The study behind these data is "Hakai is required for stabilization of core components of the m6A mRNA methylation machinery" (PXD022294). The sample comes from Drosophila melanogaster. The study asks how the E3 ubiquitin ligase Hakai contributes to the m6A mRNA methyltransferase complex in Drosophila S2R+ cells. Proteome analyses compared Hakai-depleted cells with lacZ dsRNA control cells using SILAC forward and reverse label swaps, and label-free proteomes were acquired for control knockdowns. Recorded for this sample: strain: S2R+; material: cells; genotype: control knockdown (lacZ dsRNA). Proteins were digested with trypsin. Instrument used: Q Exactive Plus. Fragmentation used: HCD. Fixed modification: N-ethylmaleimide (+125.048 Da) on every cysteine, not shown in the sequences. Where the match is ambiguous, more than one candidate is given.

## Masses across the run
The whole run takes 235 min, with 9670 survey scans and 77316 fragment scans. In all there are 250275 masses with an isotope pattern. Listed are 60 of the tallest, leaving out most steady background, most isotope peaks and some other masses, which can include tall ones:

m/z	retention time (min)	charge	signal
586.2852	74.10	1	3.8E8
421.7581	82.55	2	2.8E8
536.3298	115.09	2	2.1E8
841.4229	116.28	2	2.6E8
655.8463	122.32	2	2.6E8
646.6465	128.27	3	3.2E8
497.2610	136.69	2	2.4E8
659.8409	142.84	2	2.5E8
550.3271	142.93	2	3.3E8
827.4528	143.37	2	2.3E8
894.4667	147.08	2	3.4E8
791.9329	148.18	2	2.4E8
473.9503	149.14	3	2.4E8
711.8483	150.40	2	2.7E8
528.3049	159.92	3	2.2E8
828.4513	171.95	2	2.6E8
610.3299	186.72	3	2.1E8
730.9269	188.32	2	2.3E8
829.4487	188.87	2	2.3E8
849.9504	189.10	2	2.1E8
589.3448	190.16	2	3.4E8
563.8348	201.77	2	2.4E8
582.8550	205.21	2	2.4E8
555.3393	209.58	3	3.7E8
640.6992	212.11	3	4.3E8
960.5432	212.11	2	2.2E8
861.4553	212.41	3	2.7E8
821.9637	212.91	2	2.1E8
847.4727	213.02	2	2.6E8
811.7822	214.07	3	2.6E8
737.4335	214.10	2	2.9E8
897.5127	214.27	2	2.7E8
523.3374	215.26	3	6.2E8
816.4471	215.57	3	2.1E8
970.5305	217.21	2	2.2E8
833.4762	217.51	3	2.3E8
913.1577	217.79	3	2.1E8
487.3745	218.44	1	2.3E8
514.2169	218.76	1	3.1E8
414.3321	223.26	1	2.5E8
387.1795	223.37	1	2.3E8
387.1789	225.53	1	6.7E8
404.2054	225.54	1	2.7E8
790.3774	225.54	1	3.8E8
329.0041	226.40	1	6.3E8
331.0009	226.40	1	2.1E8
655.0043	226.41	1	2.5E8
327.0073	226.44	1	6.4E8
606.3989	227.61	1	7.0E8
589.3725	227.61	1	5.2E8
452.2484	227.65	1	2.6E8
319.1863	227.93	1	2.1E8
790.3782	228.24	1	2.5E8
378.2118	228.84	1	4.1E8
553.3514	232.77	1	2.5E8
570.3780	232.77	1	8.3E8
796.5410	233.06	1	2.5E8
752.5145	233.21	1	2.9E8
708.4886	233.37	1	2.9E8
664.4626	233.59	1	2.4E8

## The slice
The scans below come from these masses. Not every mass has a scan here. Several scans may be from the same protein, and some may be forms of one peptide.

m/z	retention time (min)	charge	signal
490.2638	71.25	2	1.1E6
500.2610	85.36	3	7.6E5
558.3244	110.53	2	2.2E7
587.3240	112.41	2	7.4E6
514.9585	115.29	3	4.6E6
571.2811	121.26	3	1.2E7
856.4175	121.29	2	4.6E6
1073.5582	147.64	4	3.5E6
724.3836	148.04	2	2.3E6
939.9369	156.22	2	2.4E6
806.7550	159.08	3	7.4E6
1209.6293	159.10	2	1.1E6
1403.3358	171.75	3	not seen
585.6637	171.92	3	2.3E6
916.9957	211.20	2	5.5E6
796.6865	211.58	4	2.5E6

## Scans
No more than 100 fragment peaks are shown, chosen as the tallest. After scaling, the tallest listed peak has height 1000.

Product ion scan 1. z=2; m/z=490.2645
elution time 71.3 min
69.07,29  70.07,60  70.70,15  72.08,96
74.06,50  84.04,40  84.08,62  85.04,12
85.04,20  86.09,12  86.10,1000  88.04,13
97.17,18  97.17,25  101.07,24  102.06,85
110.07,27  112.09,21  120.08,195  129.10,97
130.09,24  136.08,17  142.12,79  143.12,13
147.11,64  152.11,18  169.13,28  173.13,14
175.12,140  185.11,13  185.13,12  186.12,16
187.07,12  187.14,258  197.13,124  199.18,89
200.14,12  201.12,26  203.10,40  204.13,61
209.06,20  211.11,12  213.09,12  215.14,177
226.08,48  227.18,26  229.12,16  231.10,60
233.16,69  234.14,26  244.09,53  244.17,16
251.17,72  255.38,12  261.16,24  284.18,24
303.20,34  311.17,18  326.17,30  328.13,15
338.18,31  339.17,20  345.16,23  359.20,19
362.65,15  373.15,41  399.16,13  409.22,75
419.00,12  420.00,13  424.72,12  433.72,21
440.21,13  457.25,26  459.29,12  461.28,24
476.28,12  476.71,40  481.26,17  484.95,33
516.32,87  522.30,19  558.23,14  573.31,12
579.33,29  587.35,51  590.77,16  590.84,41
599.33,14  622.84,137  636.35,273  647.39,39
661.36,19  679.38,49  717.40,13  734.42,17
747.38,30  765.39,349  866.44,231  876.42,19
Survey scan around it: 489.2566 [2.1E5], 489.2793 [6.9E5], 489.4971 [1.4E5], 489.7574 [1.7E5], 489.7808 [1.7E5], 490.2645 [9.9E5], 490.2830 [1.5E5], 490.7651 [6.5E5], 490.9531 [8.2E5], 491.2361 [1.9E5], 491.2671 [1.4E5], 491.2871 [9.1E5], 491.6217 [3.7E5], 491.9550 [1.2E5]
Assigned peaks: {"y1 +R": 175.12, "y2 +Y": 338.18, "y3 +A": 409.22, "y4 +L": 522.30, "y5 +G": 579.33, "y6 +G": 636.35, "y7 +E": 765.39, "y8 +T": 866.44, "y8++": 433.72, "b2 +IT": 215.14, "y7-H2O": 747.38, "y8-H2O++": 424.72, "b2-H2O": 197.13, "b3-H2O": 326.17, "b5-H2O": 440.21, "a2": 187.14, "parent-H2O++": 481.26, "int(LA)": 185.13, "int(EG)": 187.07, "int(TE-CO)": 203.10, "int(TE-H2O)": 213.09, "int(EGG-H2O)": 226.08, "int(TE)": 231.10, "int(EGG)": 244.09, "immonium T": 74.06, "immonium E-H2O": 84.04, "immonium L/I": 86.10, "immonium E": 102.06, "immonium R-NH3": 112.09, "immonium Y": 136.08}
Putative peptide: ITEGGLAYR
Reliability: 0.99
From: Protein lap4 (scrib, Q7KRY7)

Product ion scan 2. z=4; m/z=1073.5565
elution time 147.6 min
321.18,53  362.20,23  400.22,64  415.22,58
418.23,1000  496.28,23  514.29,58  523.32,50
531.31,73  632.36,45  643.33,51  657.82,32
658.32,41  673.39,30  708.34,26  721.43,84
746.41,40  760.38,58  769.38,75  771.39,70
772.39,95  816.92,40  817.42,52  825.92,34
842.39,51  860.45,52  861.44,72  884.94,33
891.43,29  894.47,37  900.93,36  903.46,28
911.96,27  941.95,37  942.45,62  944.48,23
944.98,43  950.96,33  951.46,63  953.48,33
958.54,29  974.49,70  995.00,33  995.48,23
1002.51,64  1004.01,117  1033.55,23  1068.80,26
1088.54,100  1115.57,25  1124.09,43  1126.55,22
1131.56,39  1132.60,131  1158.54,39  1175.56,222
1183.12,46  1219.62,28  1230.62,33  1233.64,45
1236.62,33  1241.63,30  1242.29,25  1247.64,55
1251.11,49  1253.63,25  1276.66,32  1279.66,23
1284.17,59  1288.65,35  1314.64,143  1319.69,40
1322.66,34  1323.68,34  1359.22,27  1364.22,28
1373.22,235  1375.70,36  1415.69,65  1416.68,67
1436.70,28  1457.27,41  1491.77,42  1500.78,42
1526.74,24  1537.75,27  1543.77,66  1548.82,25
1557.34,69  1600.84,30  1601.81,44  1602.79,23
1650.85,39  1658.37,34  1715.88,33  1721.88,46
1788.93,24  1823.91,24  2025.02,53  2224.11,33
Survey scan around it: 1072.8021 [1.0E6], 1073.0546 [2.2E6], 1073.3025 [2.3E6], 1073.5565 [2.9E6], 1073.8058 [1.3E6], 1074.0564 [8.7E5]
Assigned peaks: {"y3 +SSK": 321.18, "y4 +P": 418.23, "y5 +L": 531.31, "y6 +T": 632.36, "y7 +N": 746.41, "y8 +N": 860.45, "y9 +N": 974.49, "y10 +N": 1088.54, "y11 +S": 1175.56, "y12 +I": 1288.65, "y13 +S": 1375.70, "y15 +PA": 1543.77, "y15++": 772.39, "y20++": 1033.55, "y22++ +PT": 1132.60, "y23++ +T": 1183.12, "y24++ +T": 1233.64, "y25++ +T": 1284.17, "y26++ +A": 1319.69, "b4": 415.22, "b5 +V": 514.29, "b6 +E": 643.33, "b7 +Q": 771.39, "b11": 1322.66, "b12 +N": 1436.70, "b13 +T": 1537.75, "b13++": 769.38, "b14 +L": 1650.85, "b14++": 825.92, "b15 +A": 1721.88, "b15++": 861.44, "b16++ +T": 911.96, "b18 +TT": 2025.02, "b24++": 1323.68, "b25++ +V": 1373.22, "b27++ +PA": 1457.27, "b28++ +S": 1500.78, "b29++ +I": 1557.34, "b30++ +S": 1600.84, "b34+++": 1219.62, "y4-H2O": 400.22, "y11-NH3": 1158.54, "y15-NH3": 1526.74, "y18-NH3": 1823.91, "y22-NH3++": 1124.09, "b5-H2O": 496.28, "b13-H2O++": 760.38, "b14-H2O++": 816.92, "b17-H2O++": 953.48, "b18-H2O++": 1004.01, "b25-H2O++": 1364.22, "b28-H2O++": 1491.77, "b29-NH3++": 1548.82, "int(PKPTV)": 523.32, "b14-H2O++ isotope": 817.42}
Putative peptide: SVVEVEQPYKYNTLATTTPTPKPTVPASISNNNNTLPSSK with an M+3 precursor
Reliability: 0.99
From: Protein lap4 (scrib, Q7KRY7)

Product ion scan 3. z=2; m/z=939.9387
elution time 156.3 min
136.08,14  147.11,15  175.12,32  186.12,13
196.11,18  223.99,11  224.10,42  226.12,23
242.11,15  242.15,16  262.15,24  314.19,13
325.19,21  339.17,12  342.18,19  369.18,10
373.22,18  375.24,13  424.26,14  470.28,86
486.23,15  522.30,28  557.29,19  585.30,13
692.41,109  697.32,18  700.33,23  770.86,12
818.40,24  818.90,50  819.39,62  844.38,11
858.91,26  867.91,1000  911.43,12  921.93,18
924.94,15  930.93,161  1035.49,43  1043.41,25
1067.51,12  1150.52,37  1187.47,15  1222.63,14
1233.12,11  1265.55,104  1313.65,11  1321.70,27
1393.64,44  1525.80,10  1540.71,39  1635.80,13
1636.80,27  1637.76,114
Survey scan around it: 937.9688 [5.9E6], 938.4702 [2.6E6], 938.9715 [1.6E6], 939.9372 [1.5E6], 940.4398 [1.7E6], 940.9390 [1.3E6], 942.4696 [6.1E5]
Assigned peaks: {"y1 +R": 175.12, "y2 +S": 262.15, "y3 +I": 375.24, "y4 +F": 522.30, "y6 +GI": 692.41, "y8 +CD": 1035.49, "y9 +D": 1150.52, "y10 +D": 1265.55, "y11 +K": 1393.64, "y11++": 697.32, "y12 +F": 1540.71, "y12++": 770.86, "y13 +P": 1637.76, "y13++": 819.39, "y14++ +P": 867.91, "y15++ +S": 911.43, "b3 +GSP": 242.11, "b4 +P": 339.17, "b5 +F": 486.23, "b8 +KDD": 844.38, "b10 +CD": 1187.47, "y14-H2O++": 858.91, "b3-H2O": 224.10, "parent-H2O++": 930.93, "int(PPF)": 342.18, "int(PFK)": 373.22, "int(PPFK)": 470.28, "int(PPFKD)": 585.30, "int(PPFKDD)": 700.33}
Putative peptide: GSPPFKDDCDGIFISR
Reliability: 0.99
From: Protein lap4 (scrib, Q7KRY7)

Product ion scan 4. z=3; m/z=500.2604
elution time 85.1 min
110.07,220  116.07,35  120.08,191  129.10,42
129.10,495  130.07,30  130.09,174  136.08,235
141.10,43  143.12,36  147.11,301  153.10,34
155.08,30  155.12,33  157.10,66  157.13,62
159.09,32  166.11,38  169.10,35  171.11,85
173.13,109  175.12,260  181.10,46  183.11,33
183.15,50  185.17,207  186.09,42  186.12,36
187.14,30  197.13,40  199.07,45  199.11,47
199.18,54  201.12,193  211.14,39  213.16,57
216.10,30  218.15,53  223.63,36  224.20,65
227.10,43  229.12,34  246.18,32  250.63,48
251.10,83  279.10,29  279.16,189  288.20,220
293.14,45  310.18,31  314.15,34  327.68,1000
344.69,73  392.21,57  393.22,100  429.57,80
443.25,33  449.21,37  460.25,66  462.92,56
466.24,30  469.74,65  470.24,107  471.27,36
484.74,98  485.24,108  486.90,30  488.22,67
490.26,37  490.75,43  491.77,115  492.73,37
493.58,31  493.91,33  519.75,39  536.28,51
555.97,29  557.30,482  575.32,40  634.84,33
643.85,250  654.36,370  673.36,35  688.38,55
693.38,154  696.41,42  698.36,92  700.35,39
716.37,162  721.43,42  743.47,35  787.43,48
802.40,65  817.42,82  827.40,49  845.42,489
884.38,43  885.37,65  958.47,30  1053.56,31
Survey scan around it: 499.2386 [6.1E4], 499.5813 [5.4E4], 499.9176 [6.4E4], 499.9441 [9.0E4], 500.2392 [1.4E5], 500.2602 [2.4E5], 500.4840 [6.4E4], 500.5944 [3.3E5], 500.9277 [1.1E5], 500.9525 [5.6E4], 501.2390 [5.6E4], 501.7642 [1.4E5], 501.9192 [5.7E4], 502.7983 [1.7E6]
Assigned peaks: {"y1 +R": 175.12, "y4 +TSP": 460.25, "y5 +P": 557.30, "y5++": 279.16, "y6 +P": 654.36, "y6++": 327.68, "b3 +EYR": 449.21, "b6 +GPL": 716.37, "b7 +E": 845.42, "b4-H2O": 488.22, "b5-H2O++": 293.14, "b6-H2O": 698.36, "b7-H2O": 827.40, "a6": 688.38, "a7": 817.42, "immonium Y": 136.08}
Putative peptide: EYRGPLEPPTSPR
Reliability: 0.99
From: Protein lap4 (scrib, Q7KRY7)

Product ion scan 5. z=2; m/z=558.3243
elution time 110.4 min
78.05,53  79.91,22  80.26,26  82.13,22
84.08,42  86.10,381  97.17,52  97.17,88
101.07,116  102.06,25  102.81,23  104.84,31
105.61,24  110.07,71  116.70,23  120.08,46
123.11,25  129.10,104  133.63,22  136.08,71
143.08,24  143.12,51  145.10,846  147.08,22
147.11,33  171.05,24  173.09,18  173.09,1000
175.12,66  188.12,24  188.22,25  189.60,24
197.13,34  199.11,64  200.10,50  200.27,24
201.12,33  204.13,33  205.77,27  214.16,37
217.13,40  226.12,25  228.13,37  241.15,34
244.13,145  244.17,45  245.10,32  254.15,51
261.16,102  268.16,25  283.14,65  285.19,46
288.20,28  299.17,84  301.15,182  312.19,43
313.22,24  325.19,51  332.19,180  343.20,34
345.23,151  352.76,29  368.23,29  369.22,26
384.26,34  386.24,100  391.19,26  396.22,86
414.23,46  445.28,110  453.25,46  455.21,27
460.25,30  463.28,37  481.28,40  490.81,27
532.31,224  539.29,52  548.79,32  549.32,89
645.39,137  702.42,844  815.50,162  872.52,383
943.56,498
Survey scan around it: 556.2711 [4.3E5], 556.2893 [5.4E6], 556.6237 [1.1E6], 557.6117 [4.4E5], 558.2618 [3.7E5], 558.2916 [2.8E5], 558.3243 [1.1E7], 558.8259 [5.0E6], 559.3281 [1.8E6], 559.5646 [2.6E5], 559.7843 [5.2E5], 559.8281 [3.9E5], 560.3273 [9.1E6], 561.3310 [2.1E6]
Assigned peaks: {"y1 +K": 147.11, "y2 +G": 204.13, "y3 +G": 261.16, "y4 +A": 332.19, "y5 +I": 445.28, "y6 +S": 532.31, "y7 +L": 645.39, "y8 +G": 702.42, "y9 +L": 815.50, "y10 +G": 872.52, "y11 +A": 943.56, "b2 +TA": 173.09, "b3 +A": 244.13, "b4 +G": 301.15, "b5 +L": 414.23, "y1-H2O": 129.10, "y8-NH3++": 343.20, "y11-H2O++": 463.28, "b3-H2O": 226.12, "b4-H2O": 283.14, "b5-H2O": 396.22, "b6-H2O": 453.25, "a2": 145.10, "a5": 386.24, "parent-H2O++": 549.32, "int(AA)": 143.08, "int(AAG)": 200.10, "int(LS)": 201.12, "int(GLG)": 228.13, "int(AGLG)": 299.17, "immonium K-NH3": 84.08, "immonium L/I": 86.10}
Putative peptide: TAAGLGLSIAGGK
Reliability: 0.99
From: Protein lap4 (scrib, Q7KRY7)

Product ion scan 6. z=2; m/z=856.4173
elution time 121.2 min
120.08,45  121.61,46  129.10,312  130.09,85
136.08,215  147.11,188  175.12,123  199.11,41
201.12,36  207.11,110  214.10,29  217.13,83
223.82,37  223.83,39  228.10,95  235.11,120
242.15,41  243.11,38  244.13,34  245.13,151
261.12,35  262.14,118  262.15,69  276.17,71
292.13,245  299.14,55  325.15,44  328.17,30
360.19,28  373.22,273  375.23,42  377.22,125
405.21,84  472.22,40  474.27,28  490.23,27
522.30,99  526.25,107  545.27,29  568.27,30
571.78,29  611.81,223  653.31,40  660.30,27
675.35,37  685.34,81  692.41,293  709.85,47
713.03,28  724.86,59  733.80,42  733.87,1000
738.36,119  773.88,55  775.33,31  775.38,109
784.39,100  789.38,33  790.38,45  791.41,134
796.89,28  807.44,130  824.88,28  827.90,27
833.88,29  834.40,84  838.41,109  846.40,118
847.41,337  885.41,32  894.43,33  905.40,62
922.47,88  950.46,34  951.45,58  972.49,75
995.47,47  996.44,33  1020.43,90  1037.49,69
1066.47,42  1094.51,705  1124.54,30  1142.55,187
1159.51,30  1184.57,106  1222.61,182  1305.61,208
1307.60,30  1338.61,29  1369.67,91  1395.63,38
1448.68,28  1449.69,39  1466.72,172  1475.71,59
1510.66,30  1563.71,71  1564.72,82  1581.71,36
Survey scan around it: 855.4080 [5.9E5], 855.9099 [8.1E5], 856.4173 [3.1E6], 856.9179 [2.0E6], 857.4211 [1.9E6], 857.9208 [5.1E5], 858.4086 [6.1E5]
Assigned peaks: {"y1 +R": 175.12, "y2 +S": 262.15, "y3 +I": 375.23, "y4 +F": 522.30, "y6 +GI": 692.41, "y7 +D": 807.44, "y8 +D": 922.47, "y9 +D": 1037.49, "y10 +G": 1094.51, "y11 +K": 1222.61, "y11++": 611.81, "y12 +F": 1369.67, "y12++": 685.34, "y13 +P": 1466.72, "y13++": 733.87, "y14++ +T": 784.39, "y15++ +S": 827.90, "b5": 490.23, "b7 +KG": 675.35, "b8 +D": 790.38, "b9 +D": 905.40, "b10 +D": 1020.43, "y13-H2O++": 724.86, "y14-H2O++": 775.38, "b3-H2O": 228.10, "b4-H2O": 325.15, "b5-H2O": 472.22, "b13-H2O++": 660.30, "parent-H2O++": 847.41, "int(TP)": 199.11, "int(IS)": 201.12, "int(PF-CO)": 217.13, "int(PF)": 245.13, "int(FK)": 276.17, "int(PFK)": 373.22, "int(TPFK)": 474.27, "int(PFKGD)": 545.27, "immonium F": 120.08}
Putative peptide: GSTPFKGDDDGIFISR
Reliability: 0.99
From: Protein lap4 (scrib, Q7KRY7)

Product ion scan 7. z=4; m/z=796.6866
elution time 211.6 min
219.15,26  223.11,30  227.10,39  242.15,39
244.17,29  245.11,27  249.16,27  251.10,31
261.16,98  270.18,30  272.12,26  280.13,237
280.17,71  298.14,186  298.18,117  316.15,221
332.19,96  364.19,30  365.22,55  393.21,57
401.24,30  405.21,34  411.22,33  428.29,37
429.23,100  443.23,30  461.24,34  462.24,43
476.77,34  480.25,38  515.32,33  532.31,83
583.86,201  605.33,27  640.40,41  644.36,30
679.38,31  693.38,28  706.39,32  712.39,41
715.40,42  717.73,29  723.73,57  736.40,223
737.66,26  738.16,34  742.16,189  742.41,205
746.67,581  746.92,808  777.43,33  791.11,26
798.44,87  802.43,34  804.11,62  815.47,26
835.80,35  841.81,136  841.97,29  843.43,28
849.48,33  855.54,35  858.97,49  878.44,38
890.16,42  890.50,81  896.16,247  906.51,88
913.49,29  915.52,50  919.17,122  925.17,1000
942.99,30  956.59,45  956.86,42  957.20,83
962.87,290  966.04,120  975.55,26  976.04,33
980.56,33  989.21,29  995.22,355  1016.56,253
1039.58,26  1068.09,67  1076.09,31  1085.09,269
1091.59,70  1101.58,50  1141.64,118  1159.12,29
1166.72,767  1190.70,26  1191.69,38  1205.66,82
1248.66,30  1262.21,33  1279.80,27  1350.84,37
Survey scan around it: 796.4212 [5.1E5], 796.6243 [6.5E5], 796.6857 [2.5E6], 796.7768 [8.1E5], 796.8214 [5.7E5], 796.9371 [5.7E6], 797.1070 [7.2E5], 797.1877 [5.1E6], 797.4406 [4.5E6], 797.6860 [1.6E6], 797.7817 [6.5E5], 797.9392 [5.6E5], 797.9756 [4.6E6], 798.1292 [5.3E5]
Assigned peaks: {"y3 +GGK": 261.16, "y4 +A": 332.19, "y6 +SI": 532.31, "y7 +F": 679.38, "y8 +G": 736.40, "y9 +L": 849.48, "y10 +G": 906.51, "y12 +GQ": 1091.59, "y16++": 802.43, "y17++ +I": 858.97, "y18++ +L": 915.52, "y19++ +T": 966.04, "y19+++": 644.36, "y20++ +T": 1016.56, "y21++ +H": 1085.09, "y21+++": 723.73, "y22++ +L": 1141.64, "y23++ +Q": 1205.66, "y23+++": 804.11, "y24++ +I": 1262.21, "y24+++": 841.81, "y25+++ +Y": 896.16, "y26+++ +S": 925.17, "y27+++ +L": 962.87, "y28+++ +P": 995.22, "y28++++": 746.67, "b3 +EAP": 298.14, "b4 +L": 411.22, "y21-H2O++": 1076.09, "b3-H2O": 280.13, "b4-H2O": 393.21, "b5-H2O": 480.25, "b21-H2O++": 1159.12, "int(SY-CO)": 223.11, "int(IQ)": 242.15, "int(SY)": 251.10, "int(PLS-H2O)": 280.17, "int(PLS)": 298.18, "int(LSY)": 364.19, "int(YIQ)": 405.21, "int(PLSY)": 461.24, "y28++++ isotope": 746.92}
Putative peptide: EAPLSYIQLHTTLIRDQIGQGLGFSIAGGK
Reliability: 0.99
From: Protein lap4 (scrib, Q7KRY7)

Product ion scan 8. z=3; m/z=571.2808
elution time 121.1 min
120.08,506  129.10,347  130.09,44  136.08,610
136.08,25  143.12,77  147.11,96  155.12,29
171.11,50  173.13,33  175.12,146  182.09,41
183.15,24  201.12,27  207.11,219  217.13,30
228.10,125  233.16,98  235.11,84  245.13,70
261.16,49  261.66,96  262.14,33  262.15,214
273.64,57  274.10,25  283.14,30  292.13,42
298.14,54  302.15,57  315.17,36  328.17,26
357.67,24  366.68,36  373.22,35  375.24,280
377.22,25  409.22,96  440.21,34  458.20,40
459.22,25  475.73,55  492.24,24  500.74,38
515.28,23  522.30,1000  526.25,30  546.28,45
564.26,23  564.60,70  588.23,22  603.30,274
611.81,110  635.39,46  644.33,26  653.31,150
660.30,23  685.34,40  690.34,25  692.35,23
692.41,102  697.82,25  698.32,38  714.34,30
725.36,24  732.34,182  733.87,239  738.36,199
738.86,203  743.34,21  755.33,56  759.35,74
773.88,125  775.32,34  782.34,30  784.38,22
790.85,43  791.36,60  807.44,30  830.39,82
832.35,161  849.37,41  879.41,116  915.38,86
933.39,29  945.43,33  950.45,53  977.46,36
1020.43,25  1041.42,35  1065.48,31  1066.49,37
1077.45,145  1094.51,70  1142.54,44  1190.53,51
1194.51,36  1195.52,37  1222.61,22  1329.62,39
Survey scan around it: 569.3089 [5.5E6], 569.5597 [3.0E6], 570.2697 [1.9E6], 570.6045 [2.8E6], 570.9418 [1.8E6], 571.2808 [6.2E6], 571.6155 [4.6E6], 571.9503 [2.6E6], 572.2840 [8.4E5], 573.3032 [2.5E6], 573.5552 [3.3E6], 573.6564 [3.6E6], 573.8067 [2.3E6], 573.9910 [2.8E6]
The same neutral mass as scan 6, at another charge and at about the same time. Shared peaks include that scan's y4, y6, y7, y10, y11, y11++, y12++ and y13++.
Assigned peaks: {"y1 +R": 175.12, "y2 +S": 262.15, "y3 +I": 375.24, "y4 +F": 522.30, "y4++": 261.66, "y5 +I": 635.39, "y6 +G": 692.41, "y7 +D": 807.44, "y10 +GDD": 1094.51, "y11 +K": 1222.61, "y11++": 611.81, "y12++ +F": 685.34, "y13++ +P": 733.87, "b10": 1020.43, "b11 +G": 1077.45, "b12 +I": 1190.53, "y2-NH3": 245.13, "b3-H2O": 228.10, "b13-H2O++": 660.30, "int(GI-CO)": 143.12, "int(GI)": 171.11, "int(IS-CO)": 173.13, "int(IS)": 201.12, "int(IF-CO)": 233.16, "int(IF)": 261.16, "int(PFK)": 373.22, "immonium F": 120.08}
Putative peptide: GSTPFKGDDDGIFISR
Reliability: 0.99
From: Protein lap4 (scrib, Q7KRY7)

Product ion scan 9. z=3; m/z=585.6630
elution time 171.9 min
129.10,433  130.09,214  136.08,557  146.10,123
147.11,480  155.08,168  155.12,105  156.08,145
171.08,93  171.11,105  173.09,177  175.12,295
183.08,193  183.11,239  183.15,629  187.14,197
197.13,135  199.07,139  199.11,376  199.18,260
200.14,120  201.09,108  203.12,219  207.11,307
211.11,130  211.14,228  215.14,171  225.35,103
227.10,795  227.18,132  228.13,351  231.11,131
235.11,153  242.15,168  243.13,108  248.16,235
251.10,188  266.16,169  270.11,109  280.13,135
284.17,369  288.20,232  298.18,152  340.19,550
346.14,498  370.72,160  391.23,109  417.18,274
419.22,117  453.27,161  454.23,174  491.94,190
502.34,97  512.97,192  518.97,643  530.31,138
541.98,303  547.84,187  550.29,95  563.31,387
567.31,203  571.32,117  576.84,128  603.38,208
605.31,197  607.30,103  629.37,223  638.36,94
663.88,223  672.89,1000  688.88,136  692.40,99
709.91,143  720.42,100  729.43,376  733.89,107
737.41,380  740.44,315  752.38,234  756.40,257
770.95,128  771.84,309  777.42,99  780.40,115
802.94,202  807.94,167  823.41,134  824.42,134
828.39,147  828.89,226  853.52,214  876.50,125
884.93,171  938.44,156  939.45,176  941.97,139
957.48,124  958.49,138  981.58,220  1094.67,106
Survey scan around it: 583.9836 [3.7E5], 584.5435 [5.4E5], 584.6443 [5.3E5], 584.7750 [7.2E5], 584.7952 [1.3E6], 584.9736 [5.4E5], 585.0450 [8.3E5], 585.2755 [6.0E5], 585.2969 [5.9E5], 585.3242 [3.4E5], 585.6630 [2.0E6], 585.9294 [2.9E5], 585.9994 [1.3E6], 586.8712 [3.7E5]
Relative to scan 7, this peptide measures about 1428.75 Da lighter. Shifted by that mass, divided by the ion's charge: scan 7's y21++ to 370.72 (y6++ here), y24++ to 547.84 (y9++ here), y28+++ to 518.97 (y13+++ here).
Assigned peaks: {"y1 +R": 175.12, "y2 +I": 288.20, "y4 +TL": 502.34, "y5 +T": 603.38, "y6 +H": 740.44, "y6++": 370.72, "y7 +L": 853.52, "y8 +Q": 981.58, "y9 +I": 1094.67, "y9++": 547.84, "y10++ +Y": 629.37, "y11++ +S": 672.89, "y12++ +L": 729.43, "y13+++ +P": 518.97, "b2 +EA": 201.09, "y11-H2O++": 663.88, "y12-H2O++": 720.42, "b2-H2O": 183.08, "b3-H2O": 280.13, "a2": 173.09, "int(PLS)": 298.18, "immonium Y": 136.08}
Putative peptide: EAPLSYIQLHTTLIR
Reliability: 0.99
From: Protein lap4 (scrib, Q7KRY7)
Probably co-isolated: INPEILIGCYHSNPEFVHK [z=4] - y1 147.11, b2 228.13, y2 284.17, b4 454.23, y4 530.31, b5 567.31, y6 756.40, y8 957.48

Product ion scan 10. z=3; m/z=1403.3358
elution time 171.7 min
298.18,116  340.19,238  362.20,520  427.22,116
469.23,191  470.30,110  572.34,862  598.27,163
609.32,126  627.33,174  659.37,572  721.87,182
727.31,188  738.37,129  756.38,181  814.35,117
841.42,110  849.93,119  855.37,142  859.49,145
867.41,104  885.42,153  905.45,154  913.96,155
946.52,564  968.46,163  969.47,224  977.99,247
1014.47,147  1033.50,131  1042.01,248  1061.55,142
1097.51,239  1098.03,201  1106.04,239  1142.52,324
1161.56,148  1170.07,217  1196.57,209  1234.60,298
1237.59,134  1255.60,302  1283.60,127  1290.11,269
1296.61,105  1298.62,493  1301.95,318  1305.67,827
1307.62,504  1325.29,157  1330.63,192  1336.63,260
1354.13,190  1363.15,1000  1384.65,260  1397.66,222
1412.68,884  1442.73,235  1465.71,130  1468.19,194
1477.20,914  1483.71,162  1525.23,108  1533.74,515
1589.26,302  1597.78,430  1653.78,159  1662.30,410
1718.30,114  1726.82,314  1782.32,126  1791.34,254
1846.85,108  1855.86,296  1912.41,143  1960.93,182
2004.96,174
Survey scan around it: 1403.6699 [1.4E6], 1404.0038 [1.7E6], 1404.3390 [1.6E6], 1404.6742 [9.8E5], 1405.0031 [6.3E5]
Assigned peaks: {"y4": 362.20, "y6 +PI": 572.34, "y7 +S": 659.37, "y9 +SL": 859.49, "y10 +S": 946.52, "y11 +D": 1061.55, "y13 +PF": 1305.67, "y14 +H": 1442.73, "y14++": 721.87, "y16++ +QQ": 849.93, "y17++ +Q": 913.96, "y18++ +Q": 977.99, "y19++ +Q": 1042.01, "y20++ +Q": 1106.04, "y21++ +Q": 1170.07, "y22++ +E": 1234.60, "y23++ +Q": 1298.62, "y24++ +E": 1363.15, "y25++ +V": 1412.68, "y26++ +E": 1477.20, "y27++ +L": 1533.74, "y28++ +Q": 1597.78, "y29++ +E": 1662.30, "y30++ +E": 1726.82, "y31++ +E": 1791.34, "y32++ +E": 1855.86, "y33++ +I": 1912.41, "y34++ +P": 1960.93, "y34+++": 1307.62, "y35+++ +S": 1336.63, "b6": 627.33, "b7 +E": 756.38, "b8 +E": 885.42, "b9 +E": 1014.47, "b10 +Q": 1142.52, "b11 +L": 1255.60, "b12 +E": 1384.65, "b13 +V": 1483.71, "y16-NH3++": 841.42, "y17-NH3++": 905.45, "y18-NH3++": 969.47, "y19-NH3++": 1033.50, "y21-NH3++": 1161.56, "y23-NH3++": 1290.11, "y24-H2O++": 1354.13, "y26-H2O++": 1468.19, "y27-NH3++": 1525.23, "y28-NH3++": 1589.26, "y29-NH3++": 1653.78, "y30-NH3++": 1718.30, "y31-H2O++": 1782.32, "y32-H2O++": 1846.85, "b6-H2O": 609.32, "b7-H2O": 738.37, "b8-H2O": 867.41, "b11-H2O": 1237.59, "b13-H2O": 1465.71, "parent-NH3+++": 1397.66, "int(SPI)": 298.18, "int(PIE)": 340.19, "int(SPIE)": 427.22, "int(PIEE)": 469.23, "int(PIEEE)": 598.27, "int(PIEEEE)": 727.31}
Putative peptide: VTSPIEEEEQLEVEQEQQQQQQQHPFDSSLSPISAGK
Reliability: 0.98
From: Protein lap4 (scrib, Q7KRY7)

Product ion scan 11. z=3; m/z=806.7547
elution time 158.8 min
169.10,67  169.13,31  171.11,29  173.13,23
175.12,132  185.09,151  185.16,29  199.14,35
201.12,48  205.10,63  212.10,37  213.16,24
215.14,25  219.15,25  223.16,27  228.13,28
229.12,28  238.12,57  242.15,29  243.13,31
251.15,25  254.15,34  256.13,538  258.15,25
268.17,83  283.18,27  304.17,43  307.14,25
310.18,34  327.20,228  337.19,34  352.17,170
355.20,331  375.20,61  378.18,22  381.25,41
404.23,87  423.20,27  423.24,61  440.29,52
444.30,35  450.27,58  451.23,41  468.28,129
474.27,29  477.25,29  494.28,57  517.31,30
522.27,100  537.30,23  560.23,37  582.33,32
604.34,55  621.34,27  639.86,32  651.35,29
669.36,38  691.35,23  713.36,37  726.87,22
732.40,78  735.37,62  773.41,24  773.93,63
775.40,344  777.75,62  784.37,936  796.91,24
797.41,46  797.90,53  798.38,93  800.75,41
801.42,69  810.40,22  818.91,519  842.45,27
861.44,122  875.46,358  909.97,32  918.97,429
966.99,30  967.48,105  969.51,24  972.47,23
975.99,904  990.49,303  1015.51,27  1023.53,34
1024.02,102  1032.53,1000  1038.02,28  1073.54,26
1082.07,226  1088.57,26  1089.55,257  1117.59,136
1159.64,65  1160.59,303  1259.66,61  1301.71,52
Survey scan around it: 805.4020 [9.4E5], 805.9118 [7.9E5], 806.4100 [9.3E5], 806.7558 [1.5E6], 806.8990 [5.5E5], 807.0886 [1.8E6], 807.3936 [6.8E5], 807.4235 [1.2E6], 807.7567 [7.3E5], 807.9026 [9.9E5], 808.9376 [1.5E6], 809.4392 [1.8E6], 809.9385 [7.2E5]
Assigned peaks: {"y1 +R": 175.12, "y6": 691.35, "y9 +ANR": 1032.53, "y13++": 726.87, "y14++ +P": 775.40, "y15++ +S": 818.91, "y16++ +L": 875.46, "y17++ +S": 918.97, "y18++ +N": 975.99, "y20++ +VL": 1082.07, "y21++ +A": 1117.59, "y22+++ +P": 777.75, "b2 +SP": 185.09, "b3 +A": 256.13, "b4 +V": 355.20, "b5 +L": 468.28, "b6 +N": 582.33, "b7 +S": 669.36, "y9-NH3": 1015.51, "y15-NH3++": 810.40, "y17-H2O++": 909.97, "y18-H2O++": 966.99, "y18-NH3++": 967.48, "y19-H2O++": 1023.53, "y19-NH3++": 1024.02, "b3-H2O": 238.12, "b4-H2O": 337.19, "b5-H2O": 450.27, "a3": 228.13, "a4": 327.20, "a5": 440.29, "parent-H2O+++": 800.75, "int(PA)": 169.10, "int(AV)": 171.11, "int(SL-CO)": 173.13, "int(VL-CO)": 185.16, "int(SL)": 201.12, "int(VL)": 213.16, "int(PAV)": 268.17, "int(PAVL)": 381.25}
Putative peptide: SPAVLNSLSPSGYLANRPANFSR
Reliability: 0.99
From: Protein lap4 (scrib, Q7KRY7)

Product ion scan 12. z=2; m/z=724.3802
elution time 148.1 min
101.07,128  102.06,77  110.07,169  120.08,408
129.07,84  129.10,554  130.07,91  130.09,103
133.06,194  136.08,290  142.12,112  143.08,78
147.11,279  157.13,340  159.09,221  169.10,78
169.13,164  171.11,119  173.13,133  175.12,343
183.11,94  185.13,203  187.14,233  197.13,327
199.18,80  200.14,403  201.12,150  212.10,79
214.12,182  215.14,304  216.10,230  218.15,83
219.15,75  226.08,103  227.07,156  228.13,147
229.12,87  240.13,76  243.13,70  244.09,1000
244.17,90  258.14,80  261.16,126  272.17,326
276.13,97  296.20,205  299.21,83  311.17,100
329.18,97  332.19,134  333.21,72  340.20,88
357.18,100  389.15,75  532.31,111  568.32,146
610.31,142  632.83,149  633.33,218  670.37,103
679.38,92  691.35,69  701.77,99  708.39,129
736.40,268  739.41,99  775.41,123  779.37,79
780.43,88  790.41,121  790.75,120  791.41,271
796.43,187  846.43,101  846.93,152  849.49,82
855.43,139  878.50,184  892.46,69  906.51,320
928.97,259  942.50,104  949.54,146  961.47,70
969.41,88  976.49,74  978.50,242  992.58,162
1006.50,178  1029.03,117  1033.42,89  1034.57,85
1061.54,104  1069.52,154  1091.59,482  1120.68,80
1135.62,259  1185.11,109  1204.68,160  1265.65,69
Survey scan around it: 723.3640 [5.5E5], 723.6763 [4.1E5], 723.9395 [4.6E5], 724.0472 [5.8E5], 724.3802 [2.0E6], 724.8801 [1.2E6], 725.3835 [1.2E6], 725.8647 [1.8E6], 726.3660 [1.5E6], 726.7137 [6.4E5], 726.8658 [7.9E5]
Relative to scan 7, this peptide measures about 1735.97 Da lighter. Recurring here: that scan's y3, y4, y6, y7, y8, y9, y10 and y12.
Assigned peaks: {"y1 +K": 147.11, "y3 +GG": 261.16, "y4 +A": 332.19, "y6 +SI": 532.31, "y7 +F": 679.38, "y8 +G": 736.40, "y9 +L": 849.49, "y10 +G": 906.51, "y11 +Q": 1034.57, "y12 +G": 1091.59, "y13 +I": 1204.68, "b2 +DQ": 244.09, "b3 +I": 357.18, "y1-H2O": 129.10, "y1-NH3": 130.09, "b2-H2O": 226.08, "b2-NH3": 227.07, "a2": 216.10, "a3": 329.18, "int(GLG)": 228.13, "immonium Q": 101.07, "immonium F": 120.08}
Putative peptide: DQIGQGLGFSIAGGK
Reliability: 0.99
From: Protein lap4 (scrib, Q7KRY7)

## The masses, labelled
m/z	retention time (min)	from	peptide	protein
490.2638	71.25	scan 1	ITEGGLAYR	scrib
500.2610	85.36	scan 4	EYRGPLEPPTSPR	scrib
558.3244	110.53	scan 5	TAAGLGLSIAGGK	scrib
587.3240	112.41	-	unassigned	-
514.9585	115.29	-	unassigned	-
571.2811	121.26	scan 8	GSTPFKGDDDGIFISR	scrib
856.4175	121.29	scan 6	GSTPFKGDDDGIFISR	scrib
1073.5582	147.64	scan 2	SVVEVEQPYKYNTLATTTPTPKPTVPASISNNNNTLPSSK with an M+3 precursor	scrib
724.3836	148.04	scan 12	DQIGQGLGFSIAGGK	scrib
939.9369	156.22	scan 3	GSPPFKDDCDGIFISR	scrib
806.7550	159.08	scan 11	SPAVLNSLSPSGYLANRPANFSR	scrib
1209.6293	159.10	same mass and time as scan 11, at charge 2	SPAVLNSLSPSGYLANRPANFSR	scrib
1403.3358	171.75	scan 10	VTSPIEEEEQLEVEQEQQQQQQQHPFDSSLSPISAGK	scrib
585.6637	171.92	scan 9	EAPLSYIQLHTTLIR	scrib
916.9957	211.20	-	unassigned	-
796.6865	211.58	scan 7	EAPLSYIQLHTTLIRDQIGQGLGFSIAGGK	scrib

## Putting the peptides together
- Scans 1, 2, 3, 4, 5, 6, 7, 8, 9, 10, 11 and 12: 11 peptides of Protein lap4 (scrib, Q7KRY7). These scans cover residues 672-708, 737-765, 920-974 and 1018-1093 of its 1851 residues.